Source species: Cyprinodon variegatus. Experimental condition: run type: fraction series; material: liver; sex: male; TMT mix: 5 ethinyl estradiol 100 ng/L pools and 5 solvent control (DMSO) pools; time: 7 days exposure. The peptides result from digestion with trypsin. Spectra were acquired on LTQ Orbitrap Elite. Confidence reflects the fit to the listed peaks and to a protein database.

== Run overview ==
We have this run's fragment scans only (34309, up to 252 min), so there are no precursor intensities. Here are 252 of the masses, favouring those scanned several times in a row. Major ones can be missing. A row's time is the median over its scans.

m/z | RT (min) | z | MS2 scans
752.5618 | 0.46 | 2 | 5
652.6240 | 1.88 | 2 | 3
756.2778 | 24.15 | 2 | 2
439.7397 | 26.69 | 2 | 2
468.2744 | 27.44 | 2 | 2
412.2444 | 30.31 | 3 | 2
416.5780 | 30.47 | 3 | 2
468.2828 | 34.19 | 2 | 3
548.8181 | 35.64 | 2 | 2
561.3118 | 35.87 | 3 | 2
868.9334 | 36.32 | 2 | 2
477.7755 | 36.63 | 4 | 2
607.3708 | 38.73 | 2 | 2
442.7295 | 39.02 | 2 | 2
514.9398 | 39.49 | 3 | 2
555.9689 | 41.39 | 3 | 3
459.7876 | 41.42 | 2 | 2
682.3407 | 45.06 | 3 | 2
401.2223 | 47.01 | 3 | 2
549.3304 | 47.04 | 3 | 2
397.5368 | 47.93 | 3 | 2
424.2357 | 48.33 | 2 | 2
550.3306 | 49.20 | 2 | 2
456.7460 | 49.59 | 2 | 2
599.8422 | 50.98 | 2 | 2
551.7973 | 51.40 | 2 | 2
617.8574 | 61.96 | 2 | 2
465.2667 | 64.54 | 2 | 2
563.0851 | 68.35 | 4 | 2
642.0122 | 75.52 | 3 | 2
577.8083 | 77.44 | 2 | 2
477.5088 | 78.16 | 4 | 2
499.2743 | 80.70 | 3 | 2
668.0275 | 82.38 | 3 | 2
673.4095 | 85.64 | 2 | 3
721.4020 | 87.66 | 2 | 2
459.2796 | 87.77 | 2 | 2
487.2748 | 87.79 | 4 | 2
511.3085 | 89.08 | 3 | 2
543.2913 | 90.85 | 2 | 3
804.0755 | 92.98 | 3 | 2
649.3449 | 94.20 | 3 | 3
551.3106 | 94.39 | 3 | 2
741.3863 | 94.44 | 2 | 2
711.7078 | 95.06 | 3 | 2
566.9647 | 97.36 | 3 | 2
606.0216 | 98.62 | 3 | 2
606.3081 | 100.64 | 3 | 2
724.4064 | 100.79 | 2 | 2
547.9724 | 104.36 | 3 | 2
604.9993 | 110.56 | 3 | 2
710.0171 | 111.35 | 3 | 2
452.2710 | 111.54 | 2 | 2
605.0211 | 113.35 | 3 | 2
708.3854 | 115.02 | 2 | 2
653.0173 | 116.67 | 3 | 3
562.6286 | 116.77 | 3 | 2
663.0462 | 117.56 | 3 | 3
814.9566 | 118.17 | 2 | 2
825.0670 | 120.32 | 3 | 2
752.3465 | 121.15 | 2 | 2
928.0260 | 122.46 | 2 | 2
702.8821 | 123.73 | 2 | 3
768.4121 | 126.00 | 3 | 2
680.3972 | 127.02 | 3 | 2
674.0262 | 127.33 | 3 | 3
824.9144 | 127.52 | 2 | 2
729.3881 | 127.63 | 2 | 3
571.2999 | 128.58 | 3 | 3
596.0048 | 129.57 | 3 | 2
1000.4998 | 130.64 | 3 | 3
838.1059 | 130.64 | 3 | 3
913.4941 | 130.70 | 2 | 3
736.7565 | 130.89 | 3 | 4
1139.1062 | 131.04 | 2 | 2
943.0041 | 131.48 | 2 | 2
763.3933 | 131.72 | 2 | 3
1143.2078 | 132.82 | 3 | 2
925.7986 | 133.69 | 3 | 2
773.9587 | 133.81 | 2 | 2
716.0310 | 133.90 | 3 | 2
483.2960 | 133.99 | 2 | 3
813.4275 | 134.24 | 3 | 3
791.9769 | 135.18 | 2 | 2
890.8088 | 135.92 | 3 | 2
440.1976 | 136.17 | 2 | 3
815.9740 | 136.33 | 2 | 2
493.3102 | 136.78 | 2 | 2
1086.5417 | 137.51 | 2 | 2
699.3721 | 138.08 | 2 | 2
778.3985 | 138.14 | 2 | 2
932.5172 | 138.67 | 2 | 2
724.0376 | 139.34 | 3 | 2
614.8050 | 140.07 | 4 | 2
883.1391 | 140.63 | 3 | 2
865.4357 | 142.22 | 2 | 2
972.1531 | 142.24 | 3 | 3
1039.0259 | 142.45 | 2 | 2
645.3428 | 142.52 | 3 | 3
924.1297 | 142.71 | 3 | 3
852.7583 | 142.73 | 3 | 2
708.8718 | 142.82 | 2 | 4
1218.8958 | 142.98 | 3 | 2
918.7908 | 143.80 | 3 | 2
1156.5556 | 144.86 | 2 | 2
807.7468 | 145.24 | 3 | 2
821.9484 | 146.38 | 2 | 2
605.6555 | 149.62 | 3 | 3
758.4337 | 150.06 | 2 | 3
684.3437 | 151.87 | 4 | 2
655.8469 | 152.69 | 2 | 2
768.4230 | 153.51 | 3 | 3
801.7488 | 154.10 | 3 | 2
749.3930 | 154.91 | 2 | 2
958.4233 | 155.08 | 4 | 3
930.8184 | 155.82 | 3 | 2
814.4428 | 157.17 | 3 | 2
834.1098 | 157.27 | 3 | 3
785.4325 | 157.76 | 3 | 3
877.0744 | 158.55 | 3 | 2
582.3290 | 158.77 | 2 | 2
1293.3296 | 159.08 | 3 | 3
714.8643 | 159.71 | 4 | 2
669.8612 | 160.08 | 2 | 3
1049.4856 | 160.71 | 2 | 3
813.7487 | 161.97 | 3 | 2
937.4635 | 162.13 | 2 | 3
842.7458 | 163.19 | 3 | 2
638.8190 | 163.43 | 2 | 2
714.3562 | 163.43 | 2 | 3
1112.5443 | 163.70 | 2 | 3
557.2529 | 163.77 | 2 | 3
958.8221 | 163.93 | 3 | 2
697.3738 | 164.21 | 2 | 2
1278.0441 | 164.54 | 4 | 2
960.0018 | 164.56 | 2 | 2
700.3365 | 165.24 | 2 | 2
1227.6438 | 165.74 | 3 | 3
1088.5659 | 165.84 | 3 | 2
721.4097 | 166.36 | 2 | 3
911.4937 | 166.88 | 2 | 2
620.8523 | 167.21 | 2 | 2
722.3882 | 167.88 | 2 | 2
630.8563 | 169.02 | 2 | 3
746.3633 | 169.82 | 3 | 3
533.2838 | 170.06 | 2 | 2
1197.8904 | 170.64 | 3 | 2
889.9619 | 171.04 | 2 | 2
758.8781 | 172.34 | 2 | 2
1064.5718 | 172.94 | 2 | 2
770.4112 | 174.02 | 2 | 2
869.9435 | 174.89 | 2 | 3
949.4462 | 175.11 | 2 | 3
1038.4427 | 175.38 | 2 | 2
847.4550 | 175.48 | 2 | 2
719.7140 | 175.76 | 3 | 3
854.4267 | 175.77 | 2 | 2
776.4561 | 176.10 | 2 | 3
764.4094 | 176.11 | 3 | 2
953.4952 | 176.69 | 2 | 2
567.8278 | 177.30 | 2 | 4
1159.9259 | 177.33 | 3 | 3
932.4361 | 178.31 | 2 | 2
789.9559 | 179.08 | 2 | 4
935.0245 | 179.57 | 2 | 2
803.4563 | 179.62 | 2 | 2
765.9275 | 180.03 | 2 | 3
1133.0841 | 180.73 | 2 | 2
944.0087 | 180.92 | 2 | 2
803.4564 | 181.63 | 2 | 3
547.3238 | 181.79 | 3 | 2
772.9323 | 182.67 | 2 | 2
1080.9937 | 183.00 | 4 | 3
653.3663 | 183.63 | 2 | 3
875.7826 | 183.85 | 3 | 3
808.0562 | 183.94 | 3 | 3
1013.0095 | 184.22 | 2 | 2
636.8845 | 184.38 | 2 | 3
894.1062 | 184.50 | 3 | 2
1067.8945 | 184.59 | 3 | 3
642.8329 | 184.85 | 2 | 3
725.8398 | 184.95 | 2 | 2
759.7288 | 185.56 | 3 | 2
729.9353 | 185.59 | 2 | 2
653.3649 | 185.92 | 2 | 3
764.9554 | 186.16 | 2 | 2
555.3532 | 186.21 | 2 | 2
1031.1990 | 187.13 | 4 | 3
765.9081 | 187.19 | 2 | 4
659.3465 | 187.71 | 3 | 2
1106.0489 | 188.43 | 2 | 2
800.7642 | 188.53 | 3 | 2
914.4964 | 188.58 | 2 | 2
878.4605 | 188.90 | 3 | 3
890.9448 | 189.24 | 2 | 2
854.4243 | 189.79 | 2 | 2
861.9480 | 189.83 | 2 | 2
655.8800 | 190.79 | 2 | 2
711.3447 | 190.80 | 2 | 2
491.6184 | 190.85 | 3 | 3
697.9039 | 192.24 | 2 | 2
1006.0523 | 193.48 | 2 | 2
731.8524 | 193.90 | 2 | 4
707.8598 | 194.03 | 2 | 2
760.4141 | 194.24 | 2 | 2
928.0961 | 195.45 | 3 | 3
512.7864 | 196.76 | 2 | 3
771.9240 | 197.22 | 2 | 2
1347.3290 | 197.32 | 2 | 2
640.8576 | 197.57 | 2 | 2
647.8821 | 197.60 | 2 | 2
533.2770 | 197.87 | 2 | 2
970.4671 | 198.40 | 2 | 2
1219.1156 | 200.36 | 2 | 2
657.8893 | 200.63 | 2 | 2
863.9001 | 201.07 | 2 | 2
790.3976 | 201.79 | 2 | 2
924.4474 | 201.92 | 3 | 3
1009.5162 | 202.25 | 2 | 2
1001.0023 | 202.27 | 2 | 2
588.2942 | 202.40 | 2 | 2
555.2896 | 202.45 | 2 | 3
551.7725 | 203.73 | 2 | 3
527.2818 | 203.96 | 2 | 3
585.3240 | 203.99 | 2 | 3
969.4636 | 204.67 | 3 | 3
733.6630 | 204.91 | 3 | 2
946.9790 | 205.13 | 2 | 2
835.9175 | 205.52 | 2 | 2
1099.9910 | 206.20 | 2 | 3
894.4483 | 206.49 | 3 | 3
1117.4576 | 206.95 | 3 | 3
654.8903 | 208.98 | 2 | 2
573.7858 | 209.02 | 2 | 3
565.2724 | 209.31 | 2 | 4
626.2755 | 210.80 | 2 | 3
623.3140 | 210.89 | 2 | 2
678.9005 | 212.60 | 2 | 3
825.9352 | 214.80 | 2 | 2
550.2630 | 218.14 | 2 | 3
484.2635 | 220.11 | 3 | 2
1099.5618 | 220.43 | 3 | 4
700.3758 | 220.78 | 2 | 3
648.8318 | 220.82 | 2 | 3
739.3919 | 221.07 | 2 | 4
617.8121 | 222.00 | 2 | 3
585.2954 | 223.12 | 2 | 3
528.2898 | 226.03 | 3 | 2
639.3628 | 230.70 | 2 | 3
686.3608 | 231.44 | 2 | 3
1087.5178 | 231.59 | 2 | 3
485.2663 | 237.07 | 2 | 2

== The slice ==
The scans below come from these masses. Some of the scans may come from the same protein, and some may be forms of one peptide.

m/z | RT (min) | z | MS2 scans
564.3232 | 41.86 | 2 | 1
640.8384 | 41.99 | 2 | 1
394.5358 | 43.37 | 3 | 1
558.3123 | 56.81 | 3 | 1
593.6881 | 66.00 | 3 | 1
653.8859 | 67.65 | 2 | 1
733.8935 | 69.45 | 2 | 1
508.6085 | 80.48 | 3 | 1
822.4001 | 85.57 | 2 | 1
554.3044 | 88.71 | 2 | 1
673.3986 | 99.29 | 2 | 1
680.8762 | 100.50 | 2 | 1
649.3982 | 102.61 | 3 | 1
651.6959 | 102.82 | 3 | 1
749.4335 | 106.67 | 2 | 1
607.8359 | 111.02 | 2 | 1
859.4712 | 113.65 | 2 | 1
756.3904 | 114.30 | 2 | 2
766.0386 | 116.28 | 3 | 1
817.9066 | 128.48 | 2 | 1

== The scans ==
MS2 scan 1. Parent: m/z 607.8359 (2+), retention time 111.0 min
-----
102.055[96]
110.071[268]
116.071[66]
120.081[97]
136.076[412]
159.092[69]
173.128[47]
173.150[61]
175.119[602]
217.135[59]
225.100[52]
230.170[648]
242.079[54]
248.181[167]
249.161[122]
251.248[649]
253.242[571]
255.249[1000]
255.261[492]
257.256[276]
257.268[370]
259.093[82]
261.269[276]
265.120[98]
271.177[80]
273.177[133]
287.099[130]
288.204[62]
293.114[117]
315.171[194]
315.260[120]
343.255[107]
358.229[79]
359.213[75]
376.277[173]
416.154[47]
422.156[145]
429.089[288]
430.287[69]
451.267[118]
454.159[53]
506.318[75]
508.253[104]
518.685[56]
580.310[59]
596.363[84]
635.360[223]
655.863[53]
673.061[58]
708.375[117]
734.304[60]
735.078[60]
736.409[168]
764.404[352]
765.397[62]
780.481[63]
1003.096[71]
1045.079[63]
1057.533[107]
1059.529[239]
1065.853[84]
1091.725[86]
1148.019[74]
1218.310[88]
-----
Leading candidate: (+229.16)-LYEEYLR (prob. 0.80)
Protein: Si:ch211-11k18.4 (A0A3Q2GKR4), if the peptide is right
Assigned peaks: 102.055 -> imm. E; 136.076 -> imm. Y; 175.119 -> y1; 230.170 -> whole tag; 271.177 -> y2-NH3; 288.204 -> y2; 315.260 -> a1; 343.255 -> b1; 422.156 -> internal-YEE; 451.267 -> y3; 506.318 -> b2; 580.310 -> y4; 635.360 -> b3; 736.409 -> a4; 764.404 -> b4

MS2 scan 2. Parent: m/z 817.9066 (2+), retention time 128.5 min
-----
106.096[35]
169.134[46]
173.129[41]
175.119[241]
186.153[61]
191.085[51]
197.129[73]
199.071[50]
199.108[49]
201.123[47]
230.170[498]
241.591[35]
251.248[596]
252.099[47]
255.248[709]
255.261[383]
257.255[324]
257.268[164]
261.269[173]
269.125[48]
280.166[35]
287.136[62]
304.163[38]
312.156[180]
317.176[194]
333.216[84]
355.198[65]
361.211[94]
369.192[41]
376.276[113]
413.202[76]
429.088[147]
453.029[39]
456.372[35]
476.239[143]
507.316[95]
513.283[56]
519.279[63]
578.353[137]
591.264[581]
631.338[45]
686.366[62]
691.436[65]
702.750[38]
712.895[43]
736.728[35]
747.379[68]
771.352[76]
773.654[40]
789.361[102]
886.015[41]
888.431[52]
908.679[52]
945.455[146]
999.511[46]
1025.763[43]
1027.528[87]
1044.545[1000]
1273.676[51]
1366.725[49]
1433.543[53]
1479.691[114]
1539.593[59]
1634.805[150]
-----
Leading candidate: (+229.16)-MDDPTVGWSLER (prob. 0.99)
Protein: a variant or close relative of G1 to S phase transition 1 (GSPT1, A0A3Q2C9P2)
Assigned peaks: 175.119 -> y1; 230.170 -> whole tag; 287.136 -> y2-NH3; 304.163 -> y2; 333.216 -> a1; 355.198 -> internal-PTVG; 361.211 -> b1; 413.202 -> internal-DPTV; 476.239 -> b2; 591.264 -> b3; 747.379 -> y6; 771.352 -> b5-H2O; 789.361 -> b5; 888.431 -> b6; 945.455 -> b7; 1027.528 -> y9-NH3; 1044.545 -> y9; 1634.805 -> precursor

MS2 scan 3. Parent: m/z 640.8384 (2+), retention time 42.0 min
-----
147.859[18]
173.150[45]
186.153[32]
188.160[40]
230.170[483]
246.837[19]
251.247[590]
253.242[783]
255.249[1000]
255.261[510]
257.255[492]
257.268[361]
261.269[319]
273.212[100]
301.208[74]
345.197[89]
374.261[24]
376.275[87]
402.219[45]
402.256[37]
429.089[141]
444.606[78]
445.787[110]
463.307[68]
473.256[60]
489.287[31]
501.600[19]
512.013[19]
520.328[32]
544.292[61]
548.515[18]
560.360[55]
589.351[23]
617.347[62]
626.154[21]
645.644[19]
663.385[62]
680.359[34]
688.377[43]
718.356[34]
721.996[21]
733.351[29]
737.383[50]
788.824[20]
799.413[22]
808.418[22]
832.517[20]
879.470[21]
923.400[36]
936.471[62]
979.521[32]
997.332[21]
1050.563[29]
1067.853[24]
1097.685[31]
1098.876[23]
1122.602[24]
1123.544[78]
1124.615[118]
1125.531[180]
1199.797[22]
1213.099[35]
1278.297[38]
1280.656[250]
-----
Leading candidate: (+229.16)-DGAAGC(+57.02)GSK(+229.16) (prob. 0.90)
Protein: Protein phosphatase 1G (A0A3Q2E0E1)
Assigned peaks: 230.170 -> whole tag; 345.197 -> b1; 376.275 -> y1; 402.219 -> b2; 463.307 -> y2; 473.256 -> b3; 520.328 -> y3; 544.292 -> b4; 680.359 -> y4; 737.383 -> y5; 808.418 -> y6; 936.471 -> y8

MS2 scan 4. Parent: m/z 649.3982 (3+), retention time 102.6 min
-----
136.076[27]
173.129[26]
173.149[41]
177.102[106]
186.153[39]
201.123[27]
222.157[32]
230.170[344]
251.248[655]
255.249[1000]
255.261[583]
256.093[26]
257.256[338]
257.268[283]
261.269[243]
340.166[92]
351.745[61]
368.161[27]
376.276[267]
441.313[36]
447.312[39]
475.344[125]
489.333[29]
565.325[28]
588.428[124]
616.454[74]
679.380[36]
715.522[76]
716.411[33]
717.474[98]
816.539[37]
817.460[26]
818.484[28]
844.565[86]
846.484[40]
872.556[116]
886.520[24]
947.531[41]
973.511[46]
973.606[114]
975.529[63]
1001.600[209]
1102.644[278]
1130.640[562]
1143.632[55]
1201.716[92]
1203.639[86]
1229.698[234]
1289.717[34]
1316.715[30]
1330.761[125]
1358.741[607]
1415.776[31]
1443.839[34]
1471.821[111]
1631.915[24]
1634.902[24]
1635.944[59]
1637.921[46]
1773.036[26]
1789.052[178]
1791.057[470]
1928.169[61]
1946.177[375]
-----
Leading candidate: (+229.16)-GK(+229.16)VEEEVELVK(+229.16) (prob. 0.99)
Protein: Pyruvate kinase (A0A3Q2CNI3)
Assigned peaks: 230.170 -> whole tag; 376.276 -> y1; 475.344 -> y2; 588.428 -> y3; 616.454 -> a2; 715.522 -> a3; 717.474 -> y4; 816.539 -> y5; 844.565 -> a4; 872.556 -> b4; 973.606 -> a5; 1001.600 -> b5; 1102.644 -> a6; 1130.640 -> b6; 1201.716 -> a7; 1229.698 -> b7; 1330.761 -> a8; 1358.741 -> b8; 1443.839 -> a9; 1471.821 -> b9; 1946.177 -> precursor

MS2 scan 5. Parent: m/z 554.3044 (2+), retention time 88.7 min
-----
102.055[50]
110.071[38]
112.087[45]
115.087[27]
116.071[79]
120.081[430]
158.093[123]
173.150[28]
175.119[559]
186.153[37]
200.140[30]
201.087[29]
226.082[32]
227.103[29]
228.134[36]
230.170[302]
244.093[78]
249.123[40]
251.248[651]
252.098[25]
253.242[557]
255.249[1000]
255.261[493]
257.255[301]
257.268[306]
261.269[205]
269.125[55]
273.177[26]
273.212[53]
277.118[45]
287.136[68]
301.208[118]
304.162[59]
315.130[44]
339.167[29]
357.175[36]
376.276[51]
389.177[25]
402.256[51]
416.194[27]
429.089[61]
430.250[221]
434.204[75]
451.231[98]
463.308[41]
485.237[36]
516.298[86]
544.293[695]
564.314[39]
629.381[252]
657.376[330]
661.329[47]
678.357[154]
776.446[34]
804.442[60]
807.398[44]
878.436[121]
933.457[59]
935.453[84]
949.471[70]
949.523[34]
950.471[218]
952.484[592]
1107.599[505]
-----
Leading candidate: (+229.16)-AENLFER (prob. 0.99)
Protein: Transmembrane p24 trafficking protein 3 (A0A3Q2D446)
Assigned peaks: 102.055 -> imm. E; 112.087 -> imm. R-NH3; 120.081 -> imm. F; 158.093 -> y1-NH3; 175.119 -> y1; 230.170 -> whole tag; 273.212 -> a1; 287.136 -> y2-NH3; 301.208 -> b1; 304.162 -> y2; 339.167 -> internal-ENL-H2O; 357.175 -> internal-ENL; 402.256 -> a2; 430.250 -> b2; 434.204 -> y3-NH3; 451.231 -> y3; 516.298 -> a3; 544.293 -> b3; 564.314 -> y4; 629.381 -> a4; 657.376 -> b4; 661.329 -> y5-NH3; 678.357 -> y5; 776.446 -> a5; 804.442 -> b5; 807.398 -> y6; 1107.599 -> precursor

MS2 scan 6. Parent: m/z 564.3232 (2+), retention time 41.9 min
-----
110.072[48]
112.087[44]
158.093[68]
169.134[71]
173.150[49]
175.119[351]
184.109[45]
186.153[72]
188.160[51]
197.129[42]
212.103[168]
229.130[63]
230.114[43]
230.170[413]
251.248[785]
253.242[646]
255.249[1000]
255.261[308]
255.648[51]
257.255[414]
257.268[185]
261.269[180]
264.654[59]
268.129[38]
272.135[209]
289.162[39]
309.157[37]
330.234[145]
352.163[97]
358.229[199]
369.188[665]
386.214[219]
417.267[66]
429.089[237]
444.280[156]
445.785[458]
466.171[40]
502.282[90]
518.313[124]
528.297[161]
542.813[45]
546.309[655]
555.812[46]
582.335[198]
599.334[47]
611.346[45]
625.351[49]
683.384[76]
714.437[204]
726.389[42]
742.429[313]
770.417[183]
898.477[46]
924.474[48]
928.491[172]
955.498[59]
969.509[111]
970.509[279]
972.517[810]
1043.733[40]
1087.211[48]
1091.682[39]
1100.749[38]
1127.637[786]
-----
Leading candidate: (+229.16)-QSTPVPNR (prob. 0.99)
Protein: pyridoxal 5'-phosphate synthase (A0A3Q2E5P9)
Assigned peaks: 112.087 -> imm. R-NH3; 158.093 -> y1-NH3; 175.119 -> y1; 230.170 -> whole tag; 272.135 -> y2-NH3; 289.162 -> y2; 330.234 -> a1; 358.229 -> b1; 369.188 -> y3-NH3; 386.214 -> y3; 417.267 -> a2; 518.313 -> a3; 528.297 -> b3-H2O; 546.309 -> b3; 555.812 -> precursor-NH3++; 582.335 -> y5; 625.351 -> b4-H2O; 683.384 -> y6; 714.437 -> a5; 742.429 -> b5; 770.417 -> y7; 1127.637 -> precursor

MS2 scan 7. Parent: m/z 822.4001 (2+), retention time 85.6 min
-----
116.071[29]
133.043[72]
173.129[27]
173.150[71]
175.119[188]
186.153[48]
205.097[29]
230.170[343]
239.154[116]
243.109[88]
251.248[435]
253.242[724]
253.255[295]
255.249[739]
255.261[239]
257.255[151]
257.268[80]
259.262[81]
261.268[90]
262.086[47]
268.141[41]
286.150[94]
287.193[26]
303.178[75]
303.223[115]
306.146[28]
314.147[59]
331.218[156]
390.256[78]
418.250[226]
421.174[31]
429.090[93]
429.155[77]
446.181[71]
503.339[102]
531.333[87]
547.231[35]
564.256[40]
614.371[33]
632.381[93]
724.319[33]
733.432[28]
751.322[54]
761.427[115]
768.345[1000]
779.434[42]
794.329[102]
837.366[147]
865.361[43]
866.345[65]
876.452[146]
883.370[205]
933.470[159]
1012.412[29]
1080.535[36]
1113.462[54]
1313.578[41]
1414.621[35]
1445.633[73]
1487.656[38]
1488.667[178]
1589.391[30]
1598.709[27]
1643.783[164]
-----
Leading candidate: (+229.16)-TSITEN(+0.98)GFTC(+57.02)QR (prob. 0.99)
Protein: Plasminogen (A0A3Q2D697)
Assigned peaks: 133.043 -> imm. C(cam); 175.119 -> y1; 205.097 -> internal-GF; 230.170 -> whole tag; 262.086 -> internal-TC(+57.02); 286.150 -> y2-NH3; 303.178 -> y2; 303.223 -> a1; 306.146 -> internal-GFT; 331.218 -> b1; 390.256 -> a2; 418.250 -> b2; 421.174 -> internal-N(+0.98)GFT; 446.181 -> y3-NH3; 503.339 -> a3; 531.333 -> b3; 547.231 -> y4-NH3; 564.256 -> y4; 614.371 -> b4-H2O; 632.381 -> b4; 733.432 -> a5; 751.322 -> y6-NH3; 761.427 -> b5; 768.345 -> y6; 865.361 -> y7-H2O; 866.345 -> y7-NH3; 876.452 -> b6; 883.370 -> y7; 933.470 -> b7; 1012.412 -> y8; 1080.535 -> b8; 1113.462 -> y9; 1313.578 -> y11; 1643.783 -> precursor

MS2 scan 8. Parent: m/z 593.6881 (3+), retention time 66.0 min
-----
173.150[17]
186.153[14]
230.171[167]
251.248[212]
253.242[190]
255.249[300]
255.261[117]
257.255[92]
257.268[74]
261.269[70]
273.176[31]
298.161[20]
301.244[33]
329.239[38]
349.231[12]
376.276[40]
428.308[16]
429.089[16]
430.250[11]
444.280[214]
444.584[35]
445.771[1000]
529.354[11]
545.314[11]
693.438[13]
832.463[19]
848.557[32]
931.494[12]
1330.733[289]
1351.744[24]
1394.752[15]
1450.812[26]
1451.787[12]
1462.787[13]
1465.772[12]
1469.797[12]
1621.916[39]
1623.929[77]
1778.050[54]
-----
Leading candidate: (+229.16)-VVTAESDK(+229.16)DK(+229.16) (prob. 0.90)
Protein: Pyruvate kinase (A0A3Q2CNI3)
Assigned peaks: 230.171 -> whole tag; 301.244 -> a1; 329.239 -> b1; 376.276 -> y1; 428.308 -> b2; 529.354 -> b3; 848.557 -> y3; 931.494 -> b7; 1351.744 -> y8; 1450.812 -> y9

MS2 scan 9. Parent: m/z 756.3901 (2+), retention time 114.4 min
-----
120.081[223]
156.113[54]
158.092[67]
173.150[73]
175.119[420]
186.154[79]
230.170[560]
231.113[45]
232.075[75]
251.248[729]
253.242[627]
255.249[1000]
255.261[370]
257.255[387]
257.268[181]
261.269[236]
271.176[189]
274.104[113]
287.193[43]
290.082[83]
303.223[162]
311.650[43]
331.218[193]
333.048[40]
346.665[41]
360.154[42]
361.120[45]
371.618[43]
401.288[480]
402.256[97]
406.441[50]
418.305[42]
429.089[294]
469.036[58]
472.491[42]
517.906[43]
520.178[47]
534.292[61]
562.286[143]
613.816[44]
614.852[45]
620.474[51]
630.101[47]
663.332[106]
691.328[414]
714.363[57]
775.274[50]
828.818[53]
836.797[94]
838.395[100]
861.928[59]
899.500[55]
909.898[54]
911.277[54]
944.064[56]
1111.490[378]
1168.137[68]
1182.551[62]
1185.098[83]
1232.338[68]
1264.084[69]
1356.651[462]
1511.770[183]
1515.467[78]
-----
Leading candidate: (+229.16)-TAC(+57.02)EFTGDILR (prob. 0.99)
Protein: Vacuolar proton pump subunit B (A0A3Q2CKI8)
Assigned peaks: 120.081 -> imm. F; 158.092 -> y1-NH3; 175.119 -> y1; 230.170 -> whole tag; 271.176 -> y2-NH3; 274.104 -> internal-TGD; 303.223 -> a1; 331.218 -> b1; 361.120 -> internal-AC(+57.02)E; 401.288 -> y3; 402.256 -> b2; 534.292 -> a3; 562.286 -> b3; 663.332 -> a4; 691.328 -> b4; 838.395 -> b5; 1111.490 -> b8; 1511.770 -> precursor

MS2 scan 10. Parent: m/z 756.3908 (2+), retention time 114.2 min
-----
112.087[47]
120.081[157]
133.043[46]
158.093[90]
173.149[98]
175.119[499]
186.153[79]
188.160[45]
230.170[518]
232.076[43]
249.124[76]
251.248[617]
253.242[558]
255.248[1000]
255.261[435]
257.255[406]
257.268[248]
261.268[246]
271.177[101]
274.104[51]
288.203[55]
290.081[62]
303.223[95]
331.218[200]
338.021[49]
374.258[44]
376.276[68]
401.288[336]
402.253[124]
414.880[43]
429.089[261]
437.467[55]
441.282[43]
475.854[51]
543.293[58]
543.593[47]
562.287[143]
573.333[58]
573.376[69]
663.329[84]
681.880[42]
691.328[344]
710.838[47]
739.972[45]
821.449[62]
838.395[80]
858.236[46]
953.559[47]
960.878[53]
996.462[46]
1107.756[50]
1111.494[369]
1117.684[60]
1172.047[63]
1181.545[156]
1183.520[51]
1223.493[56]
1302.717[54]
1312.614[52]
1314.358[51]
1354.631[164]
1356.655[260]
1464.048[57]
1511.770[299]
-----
Same precursor as scan 9 and at about the same time. Shared peaks include that scan's b1, b2, b3, b4, b5, b8, y1 and y3.
Leading candidate: (+229.16)-TAC(+57.02)EFTGDILR (prob. 0.99)
Protein: Vacuolar proton pump subunit B (A0A3Q2CKI8)
Assigned peaks: 112.087 -> imm. R-NH3; 120.081 -> imm. F; 133.043 -> imm. C(cam); 158.093 -> y1-NH3; 175.119 -> y1; 230.170 -> whole tag; 271.177 -> y2-NH3; 274.104 -> internal-TGD; 288.203 -> y2; 303.223 -> a1; 331.218 -> b1; 374.258 -> a2; 401.288 -> y3; 402.253 -> b2; 562.287 -> b3; 573.333 -> y5; 663.329 -> a4; 691.328 -> b4; 821.449 -> y7; 838.395 -> b5; 996.462 -> b7; 1111.494 -> b8; 1511.770 -> precursor

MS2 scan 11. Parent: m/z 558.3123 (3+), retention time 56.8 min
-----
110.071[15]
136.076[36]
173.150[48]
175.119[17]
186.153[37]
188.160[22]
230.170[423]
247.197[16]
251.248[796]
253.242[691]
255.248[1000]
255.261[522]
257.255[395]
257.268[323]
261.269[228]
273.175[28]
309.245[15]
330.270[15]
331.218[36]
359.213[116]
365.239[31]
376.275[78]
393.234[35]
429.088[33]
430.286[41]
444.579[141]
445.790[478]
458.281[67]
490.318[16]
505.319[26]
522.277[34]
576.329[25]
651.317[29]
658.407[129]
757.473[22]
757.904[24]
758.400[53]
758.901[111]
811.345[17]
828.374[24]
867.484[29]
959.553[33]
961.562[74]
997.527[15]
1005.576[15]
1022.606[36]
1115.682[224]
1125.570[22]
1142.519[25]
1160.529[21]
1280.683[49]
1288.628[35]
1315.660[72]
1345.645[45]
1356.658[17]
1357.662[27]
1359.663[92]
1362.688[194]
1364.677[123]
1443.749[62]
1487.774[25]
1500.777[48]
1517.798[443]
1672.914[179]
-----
Leading candidate: (+229.16)-YEEC(+57.02)K(+229.16)EK(+229.16) (prob. 0.90)
Protein: G1 to S phase transition 1 (GSPT1, A0A3Q2C9P2)
Assigned peaks: 136.076 -> imm. Y; 230.170 -> whole tag; 365.239 -> a1; 376.275 -> y1; 393.234 -> b1; 505.319 -> y2; 522.277 -> b2; 576.329 -> y5++; 651.317 -> b3; 811.345 -> b4; 1005.576 -> y4-NH3; 1022.606 -> y4; 1280.683 -> y6; 1672.914 -> precursor

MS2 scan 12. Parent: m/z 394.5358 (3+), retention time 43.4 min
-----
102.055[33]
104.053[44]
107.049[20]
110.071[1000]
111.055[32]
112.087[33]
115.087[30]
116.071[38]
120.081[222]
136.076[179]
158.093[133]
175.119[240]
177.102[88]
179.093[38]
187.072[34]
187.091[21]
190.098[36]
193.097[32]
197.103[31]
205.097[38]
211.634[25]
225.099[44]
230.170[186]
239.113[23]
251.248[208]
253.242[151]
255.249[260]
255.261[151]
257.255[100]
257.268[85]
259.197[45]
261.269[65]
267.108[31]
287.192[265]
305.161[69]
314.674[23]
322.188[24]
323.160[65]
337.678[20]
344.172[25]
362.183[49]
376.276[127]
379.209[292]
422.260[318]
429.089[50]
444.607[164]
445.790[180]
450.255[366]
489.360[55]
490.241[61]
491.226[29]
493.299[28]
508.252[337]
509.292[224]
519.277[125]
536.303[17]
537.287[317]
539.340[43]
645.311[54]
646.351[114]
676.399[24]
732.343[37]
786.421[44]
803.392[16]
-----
Leading candidate: (+229.16)-GYSHEGFR (prob. 0.99)
Protein: pyridoxal 5'-phosphate synthase (A0A3Q2E5P9)
Assigned peaks: 102.055 -> imm. E; 110.071 -> imm. H; 112.087 -> imm. R-NH3; 120.081 -> imm. F; 136.076 -> imm. Y; 158.093 -> y1-NH3; 175.119 -> y1; 177.102 -> internal-GF-CO; 187.072 -> internal-EG; 197.103 -> internal-SH-CO; 205.097 -> internal-GF; 225.099 -> internal-SH; 230.170 -> whole tag; 239.113 -> internal-HE-CO; 259.197 -> a1; 267.108 -> internal-HE; 287.192 -> b1; 305.161 -> y2-NH3; 322.188 -> y2; 323.160 -> y5++; 337.678 -> b4++; 362.183 -> y3-NH3; 379.209 -> y3; 422.260 -> a2; 450.255 -> b2; 490.241 -> y4-H2O; 491.226 -> y4-NH3; 508.252 -> y4; 509.292 -> a3; 519.277 -> b3-H2O; 537.287 -> b3; 645.311 -> y5; 732.343 -> y6; 803.392 -> b5

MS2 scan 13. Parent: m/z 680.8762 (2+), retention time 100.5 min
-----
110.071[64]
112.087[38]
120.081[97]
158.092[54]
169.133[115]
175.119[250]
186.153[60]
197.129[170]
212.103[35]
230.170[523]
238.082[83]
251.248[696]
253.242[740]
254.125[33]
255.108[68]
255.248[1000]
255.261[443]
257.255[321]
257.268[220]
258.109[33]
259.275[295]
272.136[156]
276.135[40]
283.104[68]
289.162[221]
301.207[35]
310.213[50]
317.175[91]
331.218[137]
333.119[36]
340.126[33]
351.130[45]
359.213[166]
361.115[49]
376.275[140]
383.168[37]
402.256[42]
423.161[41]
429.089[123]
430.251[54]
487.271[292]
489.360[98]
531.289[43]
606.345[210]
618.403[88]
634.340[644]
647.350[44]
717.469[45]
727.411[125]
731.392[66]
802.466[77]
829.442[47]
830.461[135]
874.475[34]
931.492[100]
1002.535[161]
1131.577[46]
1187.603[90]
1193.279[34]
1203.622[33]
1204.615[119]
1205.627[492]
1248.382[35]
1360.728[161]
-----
Leading candidate: (+229.16)-EAGFPVIENR (prob. 0.99)
Protein: Plasminogen (A0A3Q2D697)
Assigned peaks: 112.087 -> imm. R-NH3; 120.081 -> imm. F; 158.092 -> y1-NH3; 175.119 -> y1; 230.170 -> whole tag; 272.136 -> y2-NH3; 276.135 -> internal-AGF; 289.162 -> y2; 310.213 -> internal-PVI; 331.218 -> a1; 359.213 -> b1; 402.256 -> a2; 430.251 -> b2; 487.271 -> b3; 531.289 -> y4; 606.345 -> a4; 634.340 -> b4; 727.411 -> y6; 731.392 -> b5; 802.466 -> a6; 830.461 -> b6; 874.475 -> y7; 931.492 -> y8; 1002.535 -> y9

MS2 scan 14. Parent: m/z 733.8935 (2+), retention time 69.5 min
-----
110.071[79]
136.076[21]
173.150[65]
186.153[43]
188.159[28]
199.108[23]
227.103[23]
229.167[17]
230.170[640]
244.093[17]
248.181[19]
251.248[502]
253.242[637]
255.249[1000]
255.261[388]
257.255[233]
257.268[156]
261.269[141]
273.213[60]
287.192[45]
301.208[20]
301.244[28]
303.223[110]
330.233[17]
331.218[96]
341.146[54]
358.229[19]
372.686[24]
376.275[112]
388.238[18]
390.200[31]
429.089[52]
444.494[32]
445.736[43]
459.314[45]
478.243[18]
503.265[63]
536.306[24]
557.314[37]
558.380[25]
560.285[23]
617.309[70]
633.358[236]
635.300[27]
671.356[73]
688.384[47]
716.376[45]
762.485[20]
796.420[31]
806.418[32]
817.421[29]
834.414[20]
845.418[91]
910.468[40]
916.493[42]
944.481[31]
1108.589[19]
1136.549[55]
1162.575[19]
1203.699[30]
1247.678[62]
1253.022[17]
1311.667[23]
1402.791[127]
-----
Leading candidate: (+229.16)-TPENYPC(+57.02)K(+229.16) (prob. 0.90)
Protein: Plasminogen (A0A3Q2D697)
Assigned peaks: 136.076 -> imm. Y; 230.170 -> whole tag; 303.223 -> a1; 331.218 -> b1; 376.275 -> y1; 390.200 -> y4-NH3++; 536.306 -> y2; 557.314 -> b3; 633.358 -> y3; 671.356 -> b4; 796.420 -> y4; 806.418 -> a5; 834.414 -> b5; 910.468 -> y5; 1136.549 -> y7

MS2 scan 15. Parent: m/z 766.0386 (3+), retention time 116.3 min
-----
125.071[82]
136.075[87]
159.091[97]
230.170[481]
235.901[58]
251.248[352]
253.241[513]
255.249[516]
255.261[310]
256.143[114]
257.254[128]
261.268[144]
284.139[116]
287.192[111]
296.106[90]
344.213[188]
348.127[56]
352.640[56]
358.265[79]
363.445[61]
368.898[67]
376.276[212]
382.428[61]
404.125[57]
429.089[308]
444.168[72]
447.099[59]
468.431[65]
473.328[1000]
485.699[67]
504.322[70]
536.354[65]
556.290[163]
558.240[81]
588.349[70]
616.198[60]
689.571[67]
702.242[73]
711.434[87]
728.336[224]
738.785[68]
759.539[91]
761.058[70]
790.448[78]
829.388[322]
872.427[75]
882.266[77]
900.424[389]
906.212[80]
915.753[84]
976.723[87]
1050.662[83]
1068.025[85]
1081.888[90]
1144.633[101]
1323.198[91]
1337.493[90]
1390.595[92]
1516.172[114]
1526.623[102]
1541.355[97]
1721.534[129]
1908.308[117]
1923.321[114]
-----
Leading candidate: (+229.16)-NPDGDTAPWC(+57.02)YTTDPK(+229.16) (prob. 0.99)
Protein: Plasminogen (A0A3Q2D697)
Assigned peaks: 136.075 -> imm. Y; 159.091 -> imm. W; 230.170 -> whole tag; 344.213 -> b1; 358.265 -> y1-H2O; 376.276 -> y1; 444.168 -> internal-PWC(+57.02); 473.328 -> y2; 556.290 -> b3; 588.349 -> y3; 728.336 -> b5; 790.448 -> y5; 829.388 -> b6; 872.427 -> a7; 900.424 -> b7

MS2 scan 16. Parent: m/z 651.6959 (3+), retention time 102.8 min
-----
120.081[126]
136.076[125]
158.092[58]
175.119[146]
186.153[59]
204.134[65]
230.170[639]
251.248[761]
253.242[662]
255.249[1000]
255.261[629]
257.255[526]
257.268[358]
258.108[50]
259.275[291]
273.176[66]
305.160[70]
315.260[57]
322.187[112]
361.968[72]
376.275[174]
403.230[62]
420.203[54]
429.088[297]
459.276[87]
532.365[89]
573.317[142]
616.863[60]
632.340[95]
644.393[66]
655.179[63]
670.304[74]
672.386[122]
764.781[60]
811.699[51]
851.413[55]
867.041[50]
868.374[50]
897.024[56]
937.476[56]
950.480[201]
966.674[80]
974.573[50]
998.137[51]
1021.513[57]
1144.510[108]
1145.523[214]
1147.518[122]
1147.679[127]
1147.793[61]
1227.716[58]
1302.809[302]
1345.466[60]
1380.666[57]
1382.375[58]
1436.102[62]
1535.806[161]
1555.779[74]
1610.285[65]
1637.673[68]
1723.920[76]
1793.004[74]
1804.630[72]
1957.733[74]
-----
Leading candidate: (+229.16)-TQNVYDLQETGVK(+229.16) (prob. 0.75)
Protein: Vitellogenin 5 (A0A3Q2GA16), if the peptide is right
Assigned peaks: 136.076 -> imm. Y; 230.170 -> whole tag; 376.275 -> y1; 459.276 -> b2; 532.365 -> y3; 573.317 -> b3; 632.340 -> y9-H2O++; 644.393 -> a4; 672.386 -> b4; 950.480 -> b6

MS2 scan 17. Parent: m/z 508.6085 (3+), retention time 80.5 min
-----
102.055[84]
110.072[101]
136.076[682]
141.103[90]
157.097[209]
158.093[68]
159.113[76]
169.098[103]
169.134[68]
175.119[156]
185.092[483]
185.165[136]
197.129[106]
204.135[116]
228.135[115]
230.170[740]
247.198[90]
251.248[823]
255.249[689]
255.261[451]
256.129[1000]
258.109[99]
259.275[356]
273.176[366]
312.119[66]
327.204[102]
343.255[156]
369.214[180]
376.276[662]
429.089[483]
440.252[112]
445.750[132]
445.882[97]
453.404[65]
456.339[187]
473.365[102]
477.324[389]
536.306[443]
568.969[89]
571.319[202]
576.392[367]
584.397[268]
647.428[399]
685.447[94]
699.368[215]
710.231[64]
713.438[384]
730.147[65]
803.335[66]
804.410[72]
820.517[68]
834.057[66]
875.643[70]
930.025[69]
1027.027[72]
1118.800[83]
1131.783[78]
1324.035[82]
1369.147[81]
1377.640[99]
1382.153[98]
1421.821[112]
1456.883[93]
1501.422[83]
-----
Leading candidate: unidentified

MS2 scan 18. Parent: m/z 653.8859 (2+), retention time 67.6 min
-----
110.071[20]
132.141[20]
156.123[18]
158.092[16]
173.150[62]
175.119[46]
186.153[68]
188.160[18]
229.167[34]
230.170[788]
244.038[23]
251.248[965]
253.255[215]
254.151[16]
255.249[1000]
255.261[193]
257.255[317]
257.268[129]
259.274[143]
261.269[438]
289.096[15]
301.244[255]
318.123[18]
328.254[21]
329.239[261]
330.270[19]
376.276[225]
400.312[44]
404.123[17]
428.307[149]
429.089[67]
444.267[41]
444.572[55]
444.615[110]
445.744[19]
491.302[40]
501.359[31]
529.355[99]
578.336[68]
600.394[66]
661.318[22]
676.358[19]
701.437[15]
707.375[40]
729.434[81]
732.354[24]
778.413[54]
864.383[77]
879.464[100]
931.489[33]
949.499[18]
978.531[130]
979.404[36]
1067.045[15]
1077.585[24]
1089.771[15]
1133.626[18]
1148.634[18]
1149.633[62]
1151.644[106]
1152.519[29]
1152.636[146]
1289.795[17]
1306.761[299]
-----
Compared with scan 8, this peptide measures about 472.29 Da lighter. The peaks in common include that scan's b1, b2, b3, b7 and y1. Shifted by that mass: scan 8's y8 to 879.464 (y6 here), y9 to 978.531 (y7 here).
Leading candidate: (+229.16)-VVTAESDK(+229.16) (prob. 0.99)
Protein: Pyruvate kinase (A0A3Q2CNI3)
Assigned peaks: 230.170 -> whole tag; 301.244 -> a1; 329.239 -> b1; 376.276 -> y1; 400.312 -> a2; 428.307 -> b2; 491.302 -> y2; 501.359 -> a3; 529.355 -> b3; 578.336 -> y3; 600.394 -> b4; 701.437 -> a5; 707.375 -> y4; 729.434 -> b5; 778.413 -> y5; 879.464 -> y6; 931.489 -> b7; 978.531 -> y7; 1306.761 -> precursor

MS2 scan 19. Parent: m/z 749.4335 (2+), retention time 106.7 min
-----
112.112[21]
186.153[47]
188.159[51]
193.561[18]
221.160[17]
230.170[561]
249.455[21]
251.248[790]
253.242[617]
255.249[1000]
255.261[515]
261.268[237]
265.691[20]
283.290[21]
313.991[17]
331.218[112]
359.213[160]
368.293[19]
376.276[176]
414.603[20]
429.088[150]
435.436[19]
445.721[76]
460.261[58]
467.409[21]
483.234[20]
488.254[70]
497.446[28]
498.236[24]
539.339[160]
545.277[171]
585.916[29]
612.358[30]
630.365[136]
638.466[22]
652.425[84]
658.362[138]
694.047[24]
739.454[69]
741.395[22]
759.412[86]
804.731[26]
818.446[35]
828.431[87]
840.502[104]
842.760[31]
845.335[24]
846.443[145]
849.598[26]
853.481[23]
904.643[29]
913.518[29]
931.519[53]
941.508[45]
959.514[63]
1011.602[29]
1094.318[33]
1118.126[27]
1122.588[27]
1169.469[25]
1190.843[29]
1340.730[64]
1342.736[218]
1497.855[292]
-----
Leading candidate: (+229.16)-EEGITSLYK(+229.16) (prob. 0.99)
Protein: Mitochondrial carnitine/acylcarnitine carrier protein (A0A3Q2CPA1)
Assigned peaks: 230.170 -> whole tag; 331.218 -> a1; 359.213 -> b1; 376.276 -> y1; 460.261 -> a2; 488.254 -> b2; 539.339 -> y2; 545.277 -> b3; 630.365 -> a4; 652.425 -> y3; 658.362 -> b4; 739.454 -> y4; 741.395 -> b5-H2O; 759.412 -> b5; 818.446 -> a6; 828.431 -> b6-H2O; 840.502 -> y5; 846.443 -> b6; 941.508 -> b7-H2O; 1122.588 -> b8; 1497.855 -> precursor

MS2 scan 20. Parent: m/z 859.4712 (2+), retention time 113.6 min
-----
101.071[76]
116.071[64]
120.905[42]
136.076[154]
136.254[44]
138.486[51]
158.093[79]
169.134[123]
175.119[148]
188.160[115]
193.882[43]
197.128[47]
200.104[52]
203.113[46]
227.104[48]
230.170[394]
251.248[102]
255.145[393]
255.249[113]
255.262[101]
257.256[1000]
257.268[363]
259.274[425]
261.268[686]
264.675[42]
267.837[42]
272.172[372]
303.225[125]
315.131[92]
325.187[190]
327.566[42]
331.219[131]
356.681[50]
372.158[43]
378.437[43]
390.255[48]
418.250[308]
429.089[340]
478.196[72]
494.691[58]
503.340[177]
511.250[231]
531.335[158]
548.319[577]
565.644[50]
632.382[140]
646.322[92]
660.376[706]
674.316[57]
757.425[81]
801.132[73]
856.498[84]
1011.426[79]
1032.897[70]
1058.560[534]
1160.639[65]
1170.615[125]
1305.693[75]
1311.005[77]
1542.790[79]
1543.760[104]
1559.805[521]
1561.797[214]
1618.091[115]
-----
Leading candidate: (+229.16)-TSLEPVQADYIPR (prob. 0.99)
Protein: Vitellogenin 5 (A0A3Q2GA16)
Assigned peaks: 101.071 -> imm. Q; 136.076 -> imm. Y; 158.093 -> y1-NH3; 175.119 -> y1; 230.170 -> whole tag; 255.145 -> y2-NH3; 272.172 -> y2; 303.225 -> a1; 315.131 -> internal-QAD; 325.187 -> internal-PVQ; 331.219 -> b1; 390.255 -> a2; 418.250 -> b2; 478.196 -> internal-QADY; 503.340 -> a3; 511.250 -> internal-PVQAD; 531.335 -> b3; 548.319 -> y4; 632.382 -> a4; 646.322 -> y5-NH3; 660.376 -> b4; 674.316 -> internal-PVQADY; 757.425 -> b5; 856.498 -> b6; 1058.560 -> y9; 1170.615 -> b9

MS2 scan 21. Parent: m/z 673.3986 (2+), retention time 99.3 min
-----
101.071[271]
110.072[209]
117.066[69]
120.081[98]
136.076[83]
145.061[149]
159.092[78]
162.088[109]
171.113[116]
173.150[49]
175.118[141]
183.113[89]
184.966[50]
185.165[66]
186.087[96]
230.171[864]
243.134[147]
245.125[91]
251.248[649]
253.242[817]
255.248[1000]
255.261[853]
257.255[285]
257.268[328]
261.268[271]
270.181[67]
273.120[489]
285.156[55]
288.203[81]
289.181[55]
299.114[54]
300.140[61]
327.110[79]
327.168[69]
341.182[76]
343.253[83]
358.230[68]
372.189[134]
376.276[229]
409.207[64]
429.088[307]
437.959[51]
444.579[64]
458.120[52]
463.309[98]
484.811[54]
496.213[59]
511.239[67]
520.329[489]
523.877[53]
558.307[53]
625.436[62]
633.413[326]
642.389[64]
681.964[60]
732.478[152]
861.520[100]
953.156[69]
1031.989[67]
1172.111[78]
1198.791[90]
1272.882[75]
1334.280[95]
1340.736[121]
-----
Leading candidate: SGQVLEVIGSK(+229.16) (prob. 0.99)
Protein: Vacuolar proton pump subunit B (A0A3Q2CKI8)
Assigned peaks: 101.071 -> imm. Q; 117.066 -> a2; 145.061 -> b2; 230.171 -> whole tag; 245.125 -> a3; 270.181 -> internal-VIG; 273.120 -> b3; 285.156 -> internal-GQV; 358.230 -> y5-NH3++; 372.189 -> b4; 376.276 -> y1; 463.309 -> y2; 520.329 -> y3; 633.413 -> y4; 732.478 -> y5; 861.520 -> y6

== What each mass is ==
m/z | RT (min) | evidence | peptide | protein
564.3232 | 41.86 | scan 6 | (+229.16)-QSTPVPNR | pyridoxal 5'-phosphate synthase (A0A3Q2E5P9)
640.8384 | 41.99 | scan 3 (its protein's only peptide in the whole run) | (+229.16)-DGAAGC(+57.02)GSK(+229.16) | Protein phosphatase 1G (A0A3Q2E0E1) (rests on one peptide)
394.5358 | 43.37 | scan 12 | (+229.16)-GYSHEGFR | pyridoxal 5'-phosphate synthase (A0A3Q2E5P9)
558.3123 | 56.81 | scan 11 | (+229.16)-YEEC(+57.02)K(+229.16)EK(+229.16) | GSPT1
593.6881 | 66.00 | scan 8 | (+229.16)-VVTAESDK(+229.16)DK(+229.16) | Pyruvate kinase (A0A3Q2CNI3)
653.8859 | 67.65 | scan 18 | (+229.16)-VVTAESDK(+229.16) | Pyruvate kinase (A0A3Q2CNI3)
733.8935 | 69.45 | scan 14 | (+229.16)-TPENYPC(+57.02)K(+229.16) | Plasminogen (A0A3Q2D697)
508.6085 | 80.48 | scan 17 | not assigned | -
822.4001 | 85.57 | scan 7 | (+229.16)-TSITEN(+0.98)GFTC(+57.02)QR | Plasminogen (A0A3Q2D697)
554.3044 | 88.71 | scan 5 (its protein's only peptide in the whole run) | (+229.16)-AENLFER | Transmembrane p24 trafficking protein 3 (A0A3Q2D446) (rests on one peptide)
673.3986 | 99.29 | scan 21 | SGQVLEVIGSK(+229.16) | Vacuolar proton pump subunit B (A0A3Q2CKI8)
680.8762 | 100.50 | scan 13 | (+229.16)-EAGFPVIENR | Plasminogen (A0A3Q2D697)
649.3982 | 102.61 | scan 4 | (+229.16)-GK(+229.16)VEEEVELVK(+229.16) | Pyruvate kinase (A0A3Q2CNI3)
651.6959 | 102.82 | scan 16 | (+229.16)-TQNVYDLQETGVK(+229.16) (uncertain) | Vitellogenin 5 (A0A3Q2GA16), if the peptide is right
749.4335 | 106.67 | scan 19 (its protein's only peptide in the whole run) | (+229.16)-EEGITSLYK(+229.16) | Mitochondrial carnitine/acylcarnitine carrier protein (A0A3Q2CPA1) (rests on one peptide)
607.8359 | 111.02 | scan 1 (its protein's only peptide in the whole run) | (+229.16)-LYEEYLR (uncertain) | Si:ch211-11k18.4 (A0A3Q2GKR4), if the peptide is right (rests on one peptide)
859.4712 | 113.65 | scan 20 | (+229.16)-TSLEPVQADYIPR | Vitellogenin 5 (A0A3Q2GA16)
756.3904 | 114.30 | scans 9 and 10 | (+229.16)-TAC(+57.02)EFTGDILR | Vacuolar proton pump subunit B (A0A3Q2CKI8)
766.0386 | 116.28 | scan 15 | (+229.16)-NPDGDTAPWC(+57.02)YTTDPK(+229.16) | Plasminogen (A0A3Q2D697)
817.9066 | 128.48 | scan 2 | (+229.16)-MDDPTVGWSLER | a variant or close relative of GSPT1

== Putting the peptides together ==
- Scans 2 and 11: 2 peptides of G1 to S phase transition 1 (GSPT1, A0A3Q2C9P2) or of its close relatives.
- Scans 4, 8 and 18: 3 peptides of Pyruvate kinase (A0A3Q2CNI3). These scans cover residues 138-148 and 154-163 of its 544 residues.
- Scans 6 and 12: 2 peptides of pyridoxal 5'-phosphate synthase (A0A3Q2E5P9). These scans cover residues 118-125 and 191-198 of its 276 residues.
- Scans 7, 13, 14 and 15: 4 peptides of Plasminogen (A0A3Q2D697). These scans cover residues 197-208, 310-317, 421-436 and 707-716 of its 799 residues.
- Scans 9, 10 and 21: 2 peptides of Vacuolar proton pump subunit B (A0A3Q2CKI8). These scans cover residues 74-84 and 101-111 of its 503 residues.